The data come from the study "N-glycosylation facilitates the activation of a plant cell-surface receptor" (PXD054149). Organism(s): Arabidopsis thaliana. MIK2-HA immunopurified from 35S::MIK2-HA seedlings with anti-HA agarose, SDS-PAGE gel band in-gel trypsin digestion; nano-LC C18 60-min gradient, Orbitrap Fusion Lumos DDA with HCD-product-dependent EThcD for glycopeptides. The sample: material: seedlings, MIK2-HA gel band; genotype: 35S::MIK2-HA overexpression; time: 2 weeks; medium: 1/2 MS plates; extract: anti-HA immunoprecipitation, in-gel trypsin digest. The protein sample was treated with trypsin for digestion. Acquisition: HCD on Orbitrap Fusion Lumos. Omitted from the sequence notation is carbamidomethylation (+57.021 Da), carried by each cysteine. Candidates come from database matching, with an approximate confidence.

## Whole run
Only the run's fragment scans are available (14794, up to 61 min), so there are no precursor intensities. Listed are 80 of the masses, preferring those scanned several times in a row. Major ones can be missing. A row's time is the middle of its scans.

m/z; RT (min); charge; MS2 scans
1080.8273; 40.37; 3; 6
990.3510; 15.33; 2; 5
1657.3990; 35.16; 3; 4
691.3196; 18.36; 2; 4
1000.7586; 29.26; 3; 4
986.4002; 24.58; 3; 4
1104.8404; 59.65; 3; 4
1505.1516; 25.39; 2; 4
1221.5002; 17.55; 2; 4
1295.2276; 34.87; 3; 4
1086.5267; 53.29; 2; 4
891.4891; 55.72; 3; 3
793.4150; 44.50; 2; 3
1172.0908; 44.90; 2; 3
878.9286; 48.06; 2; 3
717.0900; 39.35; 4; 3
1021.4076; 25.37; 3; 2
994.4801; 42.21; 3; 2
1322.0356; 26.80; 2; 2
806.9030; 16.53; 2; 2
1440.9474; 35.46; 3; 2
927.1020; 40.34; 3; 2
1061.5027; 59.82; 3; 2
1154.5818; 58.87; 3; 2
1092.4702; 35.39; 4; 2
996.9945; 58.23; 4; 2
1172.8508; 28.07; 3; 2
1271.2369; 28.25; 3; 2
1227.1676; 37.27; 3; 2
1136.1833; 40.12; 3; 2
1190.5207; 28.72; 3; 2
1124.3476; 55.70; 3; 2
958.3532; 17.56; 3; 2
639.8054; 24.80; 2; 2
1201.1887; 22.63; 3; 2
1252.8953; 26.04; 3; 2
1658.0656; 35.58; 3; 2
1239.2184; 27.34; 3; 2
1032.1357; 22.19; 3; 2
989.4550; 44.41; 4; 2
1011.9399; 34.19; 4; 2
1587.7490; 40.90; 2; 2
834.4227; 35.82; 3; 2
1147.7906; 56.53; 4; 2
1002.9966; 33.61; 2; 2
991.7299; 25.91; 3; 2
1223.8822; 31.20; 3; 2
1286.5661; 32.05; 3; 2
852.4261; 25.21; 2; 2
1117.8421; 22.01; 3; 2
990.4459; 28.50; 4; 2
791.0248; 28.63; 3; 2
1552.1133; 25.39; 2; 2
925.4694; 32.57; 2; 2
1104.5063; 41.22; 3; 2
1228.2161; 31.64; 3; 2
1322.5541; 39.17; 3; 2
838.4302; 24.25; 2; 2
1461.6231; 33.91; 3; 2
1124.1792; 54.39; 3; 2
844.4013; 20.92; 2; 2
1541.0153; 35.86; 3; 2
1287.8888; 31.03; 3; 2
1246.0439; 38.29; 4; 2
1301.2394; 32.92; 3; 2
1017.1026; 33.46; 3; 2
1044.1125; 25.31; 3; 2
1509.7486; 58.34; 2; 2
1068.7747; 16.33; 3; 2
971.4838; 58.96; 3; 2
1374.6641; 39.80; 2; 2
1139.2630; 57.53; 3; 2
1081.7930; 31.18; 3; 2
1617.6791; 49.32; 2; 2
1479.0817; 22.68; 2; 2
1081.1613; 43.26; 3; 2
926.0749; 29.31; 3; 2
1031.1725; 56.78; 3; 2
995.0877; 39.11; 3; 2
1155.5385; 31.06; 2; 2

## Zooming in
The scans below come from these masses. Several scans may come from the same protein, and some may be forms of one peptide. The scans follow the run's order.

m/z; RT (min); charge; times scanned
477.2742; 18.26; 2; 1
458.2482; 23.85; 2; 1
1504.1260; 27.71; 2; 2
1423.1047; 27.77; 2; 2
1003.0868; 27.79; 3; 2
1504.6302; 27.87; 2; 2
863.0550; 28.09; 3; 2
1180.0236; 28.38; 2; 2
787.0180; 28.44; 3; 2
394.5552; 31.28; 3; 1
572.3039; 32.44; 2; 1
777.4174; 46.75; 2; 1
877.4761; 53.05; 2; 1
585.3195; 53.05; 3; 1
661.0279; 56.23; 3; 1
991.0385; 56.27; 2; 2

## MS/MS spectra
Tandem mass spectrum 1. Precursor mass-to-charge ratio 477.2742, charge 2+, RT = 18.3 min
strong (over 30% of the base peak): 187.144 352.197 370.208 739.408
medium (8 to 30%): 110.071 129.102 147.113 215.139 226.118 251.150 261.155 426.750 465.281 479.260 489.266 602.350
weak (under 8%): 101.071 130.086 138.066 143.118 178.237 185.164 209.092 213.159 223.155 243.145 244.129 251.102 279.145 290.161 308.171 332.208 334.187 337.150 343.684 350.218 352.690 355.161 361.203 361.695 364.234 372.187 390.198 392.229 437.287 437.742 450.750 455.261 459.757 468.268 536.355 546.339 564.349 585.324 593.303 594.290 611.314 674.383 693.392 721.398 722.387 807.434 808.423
Assignments: 370.208 y6²⁺; 187.144 a2; 352.197 b3; 739.408 y6; 602.350 y5; 261.155 y2; 489.266 y4; 129.102 y1-H2O; 110.071 immonium H; 251.150 int. LH; 465.281 b4; 147.113 y1; 479.260 int. HLVE; 426.750 y7²⁺; 215.139 b2; 564.349 b5; 693.392 b6; 390.198 y3; 223.155 int. LH-CO; 350.218 int. HLV; 244.129 y2-NH3; 334.187 b3-H2O; 130.086 y1-NH3; 372.187 y3-H2O; 468.268 precursor-H2O²⁺; 361.695 y6-NH3²⁺; 437.287 a4; 213.159 int. LV; 722.387 y6-NH3; 721.398 y6-H2O; 807.434 b7; 361.203 y6-H2O²⁺; 243.145 y2-H2O; 364.234 int. LHL; 536.355 a5; 185.164 int. LV-CO; 546.339 b5-H2O; 585.324 y5-NH3
Possible identities:
- TLHLVENK	near certain

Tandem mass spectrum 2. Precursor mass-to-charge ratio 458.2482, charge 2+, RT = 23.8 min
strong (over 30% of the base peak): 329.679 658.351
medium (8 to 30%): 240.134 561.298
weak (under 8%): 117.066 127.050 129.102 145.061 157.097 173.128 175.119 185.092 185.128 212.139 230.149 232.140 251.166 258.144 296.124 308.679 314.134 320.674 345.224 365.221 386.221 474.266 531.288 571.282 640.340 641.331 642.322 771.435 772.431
Assignments: 658.351 y6; 329.679 y6²⁺; 561.298 y5; 240.134 b3-H2O; 230.149 a3; 474.266 y4; 345.224 y3; 175.119 y1; 185.092 int. PS; 386.221 y7²⁺; 258.144 b3; 641.331 y6-NH3; 232.140 y2; 640.340 y6-H2O; 314.134 int. PSE; 320.674 y6-H2O²⁺; 117.066 a2; 157.097 int. PS-CO; 145.061 b2; 296.124 int. PSE-H2O; 127.050 b2-H2O; 771.435 y7
Possible identities:
- GSIPSEIGR	near certain

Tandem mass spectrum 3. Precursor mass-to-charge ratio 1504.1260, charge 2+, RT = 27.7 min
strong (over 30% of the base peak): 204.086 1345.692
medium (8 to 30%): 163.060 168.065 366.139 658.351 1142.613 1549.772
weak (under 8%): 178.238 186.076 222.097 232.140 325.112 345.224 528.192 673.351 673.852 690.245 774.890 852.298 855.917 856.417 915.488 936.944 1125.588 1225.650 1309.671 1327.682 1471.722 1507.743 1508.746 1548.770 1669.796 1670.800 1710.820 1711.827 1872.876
Assignments: 1345.692 Y1; 204.086 oxonium HexNAc; 366.139 oxonium HexHexNAc; 658.351 y6; 168.065 oxonium HexNAc-2H2O; 1142.613 Y0; 1549.772 Y2 iso1; 186.076 oxonium HexNAc-H2O; 528.192 oxonium Hex2HexNAc; 673.852 Y1²⁺ iso1; 1548.770 Y2; 673.351 Y1²⁺; 774.890 Y2²⁺; 1711.827 Y3 iso1; 915.488 y9; 1710.820 Y3; 232.140 y2; 856.417 Y3²⁺ iso1; 1872.876 Y4; 345.224 y3; 855.917 Y3²⁺; 936.944 Y4²⁺
Possible identities:
- LN[Glycan:HexNAc2Hex9]GSIPSEIGR	very likely

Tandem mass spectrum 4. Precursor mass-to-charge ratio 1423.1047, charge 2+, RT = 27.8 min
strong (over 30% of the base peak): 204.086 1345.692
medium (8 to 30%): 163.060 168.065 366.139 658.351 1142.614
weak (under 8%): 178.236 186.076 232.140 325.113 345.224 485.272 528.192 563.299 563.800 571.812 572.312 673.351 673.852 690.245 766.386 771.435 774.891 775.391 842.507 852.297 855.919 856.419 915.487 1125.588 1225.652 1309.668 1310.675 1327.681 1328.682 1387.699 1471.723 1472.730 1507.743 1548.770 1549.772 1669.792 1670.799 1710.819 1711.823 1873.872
Assignments: 1345.692 Y1; 204.086 oxonium HexNAc; 658.351 y6; 366.139 oxonium HexHexNAc; 168.065 oxonium HexNAc-2H2O; 1142.614 Y0; 186.076 oxonium HexNAc-H2O; 1549.772 Y2 iso1; 673.852 Y1²⁺ iso1; 1548.770 Y2; 528.192 oxonium Hex2HexNAc; 673.351 Y1²⁺; 775.391 Y2²⁺ iso1; 1711.823 Y3 iso1; 774.891 Y2²⁺; 915.487 y9; 1710.819 Y3; 856.419 Y3²⁺ iso1; 855.919 Y3²⁺; 345.224 y3; 771.435 y7; 485.272 b5; 571.812 Y0²⁺; 232.140 y2
Possible identities:
- LN[Glycan:HexNAc2Hex8]GSIPSEIGR	very likely

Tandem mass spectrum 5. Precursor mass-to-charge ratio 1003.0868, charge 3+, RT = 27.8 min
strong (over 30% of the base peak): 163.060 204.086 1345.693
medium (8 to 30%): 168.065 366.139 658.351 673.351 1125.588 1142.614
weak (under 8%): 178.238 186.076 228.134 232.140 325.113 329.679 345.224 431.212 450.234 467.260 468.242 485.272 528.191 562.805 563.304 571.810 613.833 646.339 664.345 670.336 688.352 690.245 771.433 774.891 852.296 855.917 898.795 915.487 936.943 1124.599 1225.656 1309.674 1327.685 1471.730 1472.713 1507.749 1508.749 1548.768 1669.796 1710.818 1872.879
Assignments: 1345.693 Y1; 204.086 oxonium HexNAc; 673.351 Y1²⁺; 658.351 y6; 366.139 oxonium HexHexNAc; 1142.614 Y0; 168.065 oxonium HexNAc-2H2O; 186.076 oxonium HexNAc-H2O; 774.891 Y2²⁺; 528.191 oxonium Hex2HexNAc; 915.487 y9; 855.917 Y3²⁺; 571.810 Y0²⁺; 1548.768 Y2; 936.943 Y4²⁺; 1710.818 Y3; 329.679 y6²⁺; 485.272 b5; 467.260 b5-H2O; 771.433 y7; 232.140 y2; 468.242 b5-NH3; 1872.879 Y4; 345.224 y3; 228.134 b2
Possible identities:
- LN[Glycan:HexNAc2Hex9]GSIPSEIGR	very likely

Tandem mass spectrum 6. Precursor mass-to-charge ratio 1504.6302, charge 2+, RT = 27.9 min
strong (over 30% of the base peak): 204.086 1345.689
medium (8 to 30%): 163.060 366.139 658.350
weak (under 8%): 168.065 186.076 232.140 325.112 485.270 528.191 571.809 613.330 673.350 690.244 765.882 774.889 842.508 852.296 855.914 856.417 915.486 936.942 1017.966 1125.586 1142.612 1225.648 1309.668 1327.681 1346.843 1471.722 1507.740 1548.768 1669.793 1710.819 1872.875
Assignments: 1345.689 Y1; 204.086 oxonium HexNAc; 658.350 y6; 366.139 oxonium HexHexNAc; 168.065 oxonium HexNAc-2H2O; 1142.612 Y0; 774.889 Y2²⁺; 1548.768 Y2; 673.350 Y1²⁺; 186.076 oxonium HexNAc-H2O; 528.191 oxonium Hex2HexNAc; 1710.819 Y3; 915.486 y9; 856.417 Y3²⁺ iso1; 855.914 Y3²⁺; 936.942 Y4²⁺; 1017.966 Y5²⁺; 232.140 y2; 571.809 Y0²⁺; 485.270 b5; 1872.875 Y4
Possible identities:
- LN[Glycan:HexNAc2Hex9]GSIPSEIGR with an M+1 precursor	very likely

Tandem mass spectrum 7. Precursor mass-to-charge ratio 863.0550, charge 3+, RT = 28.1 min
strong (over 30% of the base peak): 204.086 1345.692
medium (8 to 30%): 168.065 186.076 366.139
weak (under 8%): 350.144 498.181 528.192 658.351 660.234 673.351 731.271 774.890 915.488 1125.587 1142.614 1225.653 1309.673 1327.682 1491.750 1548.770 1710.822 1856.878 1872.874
Assignments: 204.086 oxonium HexNAc; 1345.692 Y1; 186.076 oxonium HexNAc-H2O; 366.139 oxonium HexHexNAc; 168.065 oxonium HexNAc-2H2O; 1491.750 Y1+Fuc; 658.351 y6; 1872.874 Y4; 528.192 oxonium Hex2HexNAc; 1142.614 Y0; 1710.822 Y3; 1548.770 Y2; 673.351 Y1²⁺; 774.890 Y2²⁺; 915.488 y9
Possible identities:
- LN[Glycan:HexNAc4Hex3Fuc1]GSIPSEIGR	very likely

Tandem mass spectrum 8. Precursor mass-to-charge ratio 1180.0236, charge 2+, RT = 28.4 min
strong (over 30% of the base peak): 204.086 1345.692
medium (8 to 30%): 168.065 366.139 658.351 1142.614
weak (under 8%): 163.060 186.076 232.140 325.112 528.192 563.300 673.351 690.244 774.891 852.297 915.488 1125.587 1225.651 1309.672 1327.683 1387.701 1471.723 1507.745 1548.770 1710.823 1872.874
Assignments: 1345.692 Y1; 204.086 oxonium HexNAc; 658.351 y6; 366.139 oxonium HexHexNAc; 168.065 oxonium HexNAc-2H2O; 1142.614 Y0; 528.192 oxonium Hex2HexNAc; 186.076 oxonium HexNAc-H2O; 673.351 Y1²⁺; 1548.770 Y2; 774.891 Y2²⁺; 915.488 y9; 1872.874 Y4; 1710.823 Y3; 232.140 y2
Possible identities:
- LN[Glycan:HexNAc2Hex5]GSIPSEIGR	very likely

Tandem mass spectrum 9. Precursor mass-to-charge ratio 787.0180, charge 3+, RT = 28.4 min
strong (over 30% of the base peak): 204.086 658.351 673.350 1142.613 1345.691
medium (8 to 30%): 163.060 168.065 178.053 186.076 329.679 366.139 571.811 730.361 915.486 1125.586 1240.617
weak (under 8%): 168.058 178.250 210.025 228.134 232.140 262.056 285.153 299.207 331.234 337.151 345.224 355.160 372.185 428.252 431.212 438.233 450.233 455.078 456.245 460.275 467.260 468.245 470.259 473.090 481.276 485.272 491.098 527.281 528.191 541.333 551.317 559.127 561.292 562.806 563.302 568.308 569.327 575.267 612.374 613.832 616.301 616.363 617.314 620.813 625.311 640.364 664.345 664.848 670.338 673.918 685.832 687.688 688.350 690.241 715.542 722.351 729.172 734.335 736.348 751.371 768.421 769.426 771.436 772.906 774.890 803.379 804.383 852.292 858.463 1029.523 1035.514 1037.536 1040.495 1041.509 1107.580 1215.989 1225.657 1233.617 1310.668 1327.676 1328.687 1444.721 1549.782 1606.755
Assignments: 204.086 oxonium HexNAc; 1345.691 Y1; 673.350 Y1²⁺; 658.351 y6; 1142.613 Y0; 366.139 oxonium HexHexNAc; 168.065 oxonium HexNAc-2H2O; 186.076 oxonium HexNAc-H2O; 915.486 y9; 329.679 y6²⁺; 571.811 Y0²⁺; 528.191 oxonium Hex2HexNAc; 774.890 Y2²⁺; 232.140 y2; 485.272 b5; 468.245 b5-NH3; 771.436 y7; 467.260 b5-H2O; 228.134 b2; 561.292 y5; 1029.523 y10; 858.463 y8; 355.160 b4-NH3; 345.224 y3; 285.153 b3; 372.185 b4
Possible identities:
- LN[Glycan:HexNAc2Hex5]GSIPSEIGR	very likely

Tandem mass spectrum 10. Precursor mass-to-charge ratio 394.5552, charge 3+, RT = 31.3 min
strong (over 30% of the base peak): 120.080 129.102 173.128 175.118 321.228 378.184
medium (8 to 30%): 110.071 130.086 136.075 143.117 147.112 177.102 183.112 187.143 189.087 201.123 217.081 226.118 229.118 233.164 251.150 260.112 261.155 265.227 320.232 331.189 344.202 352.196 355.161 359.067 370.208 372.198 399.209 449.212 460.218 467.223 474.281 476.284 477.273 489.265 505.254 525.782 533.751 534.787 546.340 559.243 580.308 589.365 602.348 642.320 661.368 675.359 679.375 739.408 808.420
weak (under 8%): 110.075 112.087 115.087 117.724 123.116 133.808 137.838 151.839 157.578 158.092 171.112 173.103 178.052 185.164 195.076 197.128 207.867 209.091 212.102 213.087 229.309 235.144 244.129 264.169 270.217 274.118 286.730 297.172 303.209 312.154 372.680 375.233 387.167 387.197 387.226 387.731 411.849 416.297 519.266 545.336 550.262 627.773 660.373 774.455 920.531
Against scan 1, this peptide measures about 228.11 Da heavier. The peaks in common include scan 1's y1, y2, y4, y5, y6 and y6²⁺. Moved by the same mass: scan 1's b3 to 580.308 (b5 here).
Assignments: 129.102 y1-H2O; 110.071 immonium H; 261.155 y2; 739.408 y6; 370.208 y6²⁺; 534.787 y9²⁺; 467.223 int. DTLH; 201.123 a2; 602.348 y5; 489.265 y4; 580.308 b5; 147.112 y1; 229.118 b2; 352.196 int. TLH; 477.273 y8²⁺; 525.782 y9-H2O²⁺; 130.086 y1-NH3; 312.154 b3-H2O; 387.731 b7-H2O²⁺; 774.455 b7-H2O; 244.129 y2-NH3
Possible identities:
- LDTLHLVENK	near certain

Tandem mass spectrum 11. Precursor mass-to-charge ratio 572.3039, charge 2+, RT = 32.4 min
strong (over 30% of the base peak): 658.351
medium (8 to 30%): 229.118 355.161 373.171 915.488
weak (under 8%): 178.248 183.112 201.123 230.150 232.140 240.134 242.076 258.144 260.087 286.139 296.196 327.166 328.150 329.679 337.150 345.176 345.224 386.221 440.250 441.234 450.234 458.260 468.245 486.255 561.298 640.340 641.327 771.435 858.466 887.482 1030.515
Relative to scan 2, this peptide measures about 228.11 Da heavier. The peaks in common include scan 2's y2, y3, y5, y6, y6²⁺, y7 and y7²⁺. Shifted by that mass: scan 2's b2 to 373.171 (b4 here), b3 to 486.255 (b5 here).
Assignments: 658.351 y6; 355.161 b4-H2O; 915.488 y9; 373.171 b4; 229.118 b2; 1030.515 y10; 458.260 a5; 468.245 b5-H2O; 771.435 y7; 329.679 y6²⁺; 201.123 a2; 286.139 b3; 561.298 y5; 486.255 b5; 260.087 int. N[Deamidated]GS; 858.466 y8; 345.176 a4; 345.224 y3; 258.144 a3; 242.076 int. N[Deamidated]GS-H2O; 232.140 y2; 386.221 y7²⁺; 641.327 y6-NH3; 640.340 y6-H2O
Possible identities:
- LN[Deamidated]GSIPSEIGR	near certain

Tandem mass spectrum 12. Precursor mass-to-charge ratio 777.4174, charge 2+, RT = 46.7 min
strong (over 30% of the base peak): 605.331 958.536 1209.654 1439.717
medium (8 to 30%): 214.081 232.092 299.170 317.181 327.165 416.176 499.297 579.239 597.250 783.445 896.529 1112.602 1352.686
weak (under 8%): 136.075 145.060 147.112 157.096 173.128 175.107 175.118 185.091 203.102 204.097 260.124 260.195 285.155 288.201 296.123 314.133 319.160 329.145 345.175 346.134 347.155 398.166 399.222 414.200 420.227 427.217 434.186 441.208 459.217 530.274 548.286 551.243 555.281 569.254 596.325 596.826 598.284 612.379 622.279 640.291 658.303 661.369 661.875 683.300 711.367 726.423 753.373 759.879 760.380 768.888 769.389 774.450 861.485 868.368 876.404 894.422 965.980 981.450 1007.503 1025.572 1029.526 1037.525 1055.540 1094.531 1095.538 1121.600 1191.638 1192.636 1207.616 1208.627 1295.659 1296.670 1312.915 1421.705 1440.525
Assignments: 1209.654 y11; 605.331 y11²⁺; 783.445 y7; 499.297 y4; 232.092 b3; 896.529 y8; 327.165 b4-H2O; 317.181 a4; 1112.602 y10; 214.081 b3-H2O; 314.133 int. PSE; 1025.572 y9; 427.217 int. IPSE; 345.175 b4; 661.875 y12²⁺; 726.423 y6; 1192.636 y11-NH3; 548.286 y10-NH3²⁺; 612.379 y5; 596.826 y11-H2O²⁺ iso1; 175.118 y1; 296.123 int. PSE-H2O; 640.291 b7-H2O; 1191.638 y11-H2O; 753.373 b8-H2O; 185.091 int. PS; 596.325 y11-H2O²⁺; 1055.540 b11; 145.060 b2; 1037.525 b11-H2O; 157.096 int. PS-CO; 658.303 b7; 204.097 a3; 288.201 y2; 414.200 int. EIGN; 285.155 int. IGN; 598.284 int. PSEIGN
Possible identities:
- SGSIPSEIGNLPNLR	near certain

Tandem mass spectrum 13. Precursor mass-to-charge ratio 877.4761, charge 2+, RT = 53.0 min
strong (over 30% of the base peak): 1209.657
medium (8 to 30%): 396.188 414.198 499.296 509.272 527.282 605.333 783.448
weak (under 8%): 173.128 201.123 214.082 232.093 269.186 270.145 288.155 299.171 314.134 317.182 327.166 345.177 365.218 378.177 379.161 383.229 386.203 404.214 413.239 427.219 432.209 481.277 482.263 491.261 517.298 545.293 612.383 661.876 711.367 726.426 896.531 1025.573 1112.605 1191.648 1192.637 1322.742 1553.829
Relative to scan 12, this peptide measures about 200.12 Da heavier. Shared peaks include that scan's y6, y7, y8, y9, y10, y11, y11²⁺ and y12²⁺. Moved by the same mass: scan 12's b2 to 345.177 (b4 here), b3 to 432.209 (b5 here), b4 to 545.293 (b6 here).
Assignments: 1209.657 y11; 499.296 y4; 414.198 b5-H2O; 605.333 y11²⁺; 783.448 y7; 527.282 b6-H2O; 327.166 b4-H2O; 896.531 y8; 432.209 b5; 517.298 a6; 545.293 b6; 1112.605 y10; 201.123 b2; 1322.742 y12; 173.128 a2; 345.177 b4; 612.383 y5; 1192.637 y11-NH3; 1025.573 y9; 661.876 y12²⁺; 711.367 b8-H2O; 1191.648 y11-H2O; 427.219 int. IPSE; 726.426 y6; 270.145 b3-H2O; 232.093 int. SGS; 314.134 int. PSE; 404.214 a5; 288.155 b3; 317.182 a4; 214.082 int. SGS-H2O; 1553.829 y15
Possible identities:
- SLSGSIPSEIGNLPNLR	near certain

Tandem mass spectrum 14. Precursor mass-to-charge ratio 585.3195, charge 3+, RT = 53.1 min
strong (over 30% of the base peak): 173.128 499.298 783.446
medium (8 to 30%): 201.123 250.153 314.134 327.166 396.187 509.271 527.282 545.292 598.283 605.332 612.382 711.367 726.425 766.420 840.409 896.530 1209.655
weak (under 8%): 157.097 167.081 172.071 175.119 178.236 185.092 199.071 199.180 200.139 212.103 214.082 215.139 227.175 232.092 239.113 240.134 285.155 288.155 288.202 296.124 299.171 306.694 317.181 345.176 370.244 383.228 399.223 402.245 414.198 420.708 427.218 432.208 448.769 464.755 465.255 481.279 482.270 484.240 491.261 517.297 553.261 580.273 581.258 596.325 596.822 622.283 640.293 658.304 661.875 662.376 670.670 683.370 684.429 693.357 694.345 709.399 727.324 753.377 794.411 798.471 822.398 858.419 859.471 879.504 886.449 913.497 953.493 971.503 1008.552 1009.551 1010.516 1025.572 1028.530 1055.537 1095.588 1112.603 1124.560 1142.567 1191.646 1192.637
The same neutral mass as scan 13, in a different charge state and at about the same time. The peaks in common include that scan's y6, y7, y8, y9, y10, y11, y11²⁺ and y12²⁺.
Assignments: 499.298 y4; 783.446 y7; 173.128 a2; 1209.655 y11; 605.332 y11²⁺; 726.425 y6; 201.123 b2; 896.530 y8; 612.382 y5; 527.282 b6-H2O; 840.409 b9-H2O; 711.367 b8-H2O; 598.283 int. PSEIGN; 327.166 b4-H2O; 314.134 int. PSE; 766.420 y7-NH3; 250.153 y4²⁺; 545.292 b6; 858.419 b9; 414.198 b5-H2O; 427.218 int. IPSE; 1112.603 y10; 296.124 int. PSE-H2O; 232.092 int. SGS; 1025.572 y9; 482.270 y4-NH3; 596.822 y11-NH3²⁺; 317.181 a4; 175.119 y1; 345.176 b4; 402.245 y3; 288.155 b3; 432.208 b5; 1192.637 y11-NH3; 517.297 a6; 214.082 int. SGS-H2O; 285.155 int. IGN; 172.071 int. GN; 1142.567 b12; 185.092 int. PS; 596.325 y11-H2O²⁺; 484.240 int. PSEIG; 1124.560 b12-H2O; 167.081 int. PS-H2O; 879.504 y8-NH3; 1010.516 b11-H2O; 1191.646 y11-H2O; 662.376 y12²⁺ iso1; 709.399 y6-NH3; 288.202 y2; 306.694 y5²⁺; 448.769 y8²⁺; 661.875 y12²⁺; 1028.530 b11; 212.103 int. PN; 953.493 b10-H2O; 1009.551 y9-NH3 iso1; 1095.588 y10-NH3; 1008.552 y9-NH3; 157.097 int. PS-CO; 971.503 b10
Possible identities:
- SLSGSIPSEIGNLPNLR	near certain

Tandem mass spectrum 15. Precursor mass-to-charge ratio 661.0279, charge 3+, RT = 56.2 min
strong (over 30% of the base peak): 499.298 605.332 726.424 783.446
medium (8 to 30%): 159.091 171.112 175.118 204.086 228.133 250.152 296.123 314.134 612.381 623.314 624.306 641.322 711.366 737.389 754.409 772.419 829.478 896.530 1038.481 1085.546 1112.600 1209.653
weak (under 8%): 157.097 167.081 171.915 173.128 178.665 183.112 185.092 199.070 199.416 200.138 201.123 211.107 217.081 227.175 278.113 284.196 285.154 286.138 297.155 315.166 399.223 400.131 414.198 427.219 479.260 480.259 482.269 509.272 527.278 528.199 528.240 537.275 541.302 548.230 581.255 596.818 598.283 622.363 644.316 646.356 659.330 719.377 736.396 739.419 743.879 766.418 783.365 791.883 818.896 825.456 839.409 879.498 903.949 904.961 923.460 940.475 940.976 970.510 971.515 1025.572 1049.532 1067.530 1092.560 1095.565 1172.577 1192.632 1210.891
Against scan 13, the neutral mass is about 227.12 Da heavier. Recurring here: scan 13's y5, y6, y7, y8, y9, y10, y11 and y11²⁺. Moved by the same mass: scan 13's b5 to 659.330 (b7 here), b6 to 772.419 (b8 here).
Assignments: 783.446 y7; 499.298 y4; 726.424 y6; 605.332 y11²⁺; 896.530 y8; 1209.653 y11; 754.409 b8-H2O; 314.134 int. PSE; 641.322 b7-H2O; 1112.600 y10; 772.419 b8; 612.381 y5; 296.123 int. PSE-H2O; 1085.546 b11; 228.133 b2; 171.112 int. IG; 250.152 y4²⁺; 175.118 y1; 598.283 int. PSEIGN; 427.219 int. IPSE; 1067.530 b11-H2O; 201.123 int. SL; 1192.632 y11-NH3; 596.818 y11-NH3²⁺; 482.269 y4-NH3; 185.092 int. PS; 297.155 b3-H2O; 315.166 b3; 766.418 y7-NH3; 200.138 a2; 173.128 int. SL-CO; 1025.572 y9; 879.498 y8-NH3; 167.081 int. PS-H2O; 217.081 int. SE; 285.154 int. IGN; 157.097 int. PS-CO; 659.330 b7; 211.107 b2-NH3; 183.112 int. SL-H2O; 414.198 int. EIGN; 199.070 int. SE-H2O
Possible identities:
- INSLSGSIPSEIGNLPNLR	near certain

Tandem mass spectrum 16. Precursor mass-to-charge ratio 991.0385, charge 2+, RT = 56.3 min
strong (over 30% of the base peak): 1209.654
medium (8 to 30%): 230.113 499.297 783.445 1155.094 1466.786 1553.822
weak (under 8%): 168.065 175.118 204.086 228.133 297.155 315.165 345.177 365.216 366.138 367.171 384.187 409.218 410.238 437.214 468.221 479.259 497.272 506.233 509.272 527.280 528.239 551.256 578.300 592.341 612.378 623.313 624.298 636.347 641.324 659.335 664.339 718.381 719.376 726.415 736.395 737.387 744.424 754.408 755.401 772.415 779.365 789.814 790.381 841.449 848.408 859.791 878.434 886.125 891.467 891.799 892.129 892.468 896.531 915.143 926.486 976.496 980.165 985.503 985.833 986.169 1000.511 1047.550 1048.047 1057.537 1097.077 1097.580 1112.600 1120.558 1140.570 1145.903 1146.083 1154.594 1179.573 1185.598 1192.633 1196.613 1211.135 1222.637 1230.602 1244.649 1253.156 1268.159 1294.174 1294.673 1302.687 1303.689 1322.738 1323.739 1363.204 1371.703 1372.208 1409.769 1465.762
The same neutral mass as scan 15, in a different charge state and at about the same time. Recurring here: scan 15's b8, y1, y4, y5, y7, y8, y10 and y11.
Assignments: 1209.654 y11; 499.297 y4; 1553.822 y15; 1466.786 y14; 783.445 y7; 315.165 b3; 641.324 b7-H2O; 754.408 b8-H2O; 1323.739 y12 iso1; 1322.738 y12; 297.155 b3-H2O; 1409.769 y13; 228.133 b2; 896.531 y8; 1192.633 y11-NH3; 744.424 a8; 1112.600 y10; 772.415 b8; 612.378 y5; 410.238 b4-H2O; 659.335 b7; 497.272 b5-H2O; 175.118 y1; 345.177 int. SLSG
Possible identities:
- INSLSGSIPSEIGNLPNLR	near certain

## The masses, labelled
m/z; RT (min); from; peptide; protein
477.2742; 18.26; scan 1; TLHLVENK; MIK2
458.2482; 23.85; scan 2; GSIPSEIGR; MIK2
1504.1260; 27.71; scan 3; LN[Glycan:HexNAc2Hex9]GSIPSEIGR; MIK2
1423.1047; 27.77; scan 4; LN[Glycan:HexNAc2Hex8]GSIPSEIGR; MIK2
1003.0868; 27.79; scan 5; LN[Glycan:HexNAc2Hex9]GSIPSEIGR; MIK2
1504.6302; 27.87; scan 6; LN[Glycan:HexNAc2Hex9]GSIPSEIGR with an M+1 precursor; MIK2
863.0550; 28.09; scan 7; LN[Glycan:HexNAc4Hex3Fuc1]GSIPSEIGR; MIK2
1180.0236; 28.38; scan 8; LN[Glycan:HexNAc2Hex5]GSIPSEIGR; MIK2
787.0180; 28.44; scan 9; LN[Glycan:HexNAc2Hex5]GSIPSEIGR; MIK2
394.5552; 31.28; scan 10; LDTLHLVENK; MIK2
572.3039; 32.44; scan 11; LN[Deamidated]GSIPSEIGR; MIK2
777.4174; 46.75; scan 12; SGSIPSEIGNLPNLR; MIK2
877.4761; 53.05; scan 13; SLSGSIPSEIGNLPNLR; MIK2
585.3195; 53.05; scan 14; SLSGSIPSEIGNLPNLR; MIK2
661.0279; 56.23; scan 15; INSLSGSIPSEIGNLPNLR; MIK2
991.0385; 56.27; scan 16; INSLSGSIPSEIGNLPNLR; MIK2

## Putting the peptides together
- Scans 1, 2, 3, 4, 5, 6, 7, 8, 9, 10, 11, 12, 13, 14, 15 and 16: 7 peptides of MDIS1-interacting receptor like kinase 2 (MIK2, Q8VZG8). These scans cover residues 168-188 and 223-241 of its 1045 residues.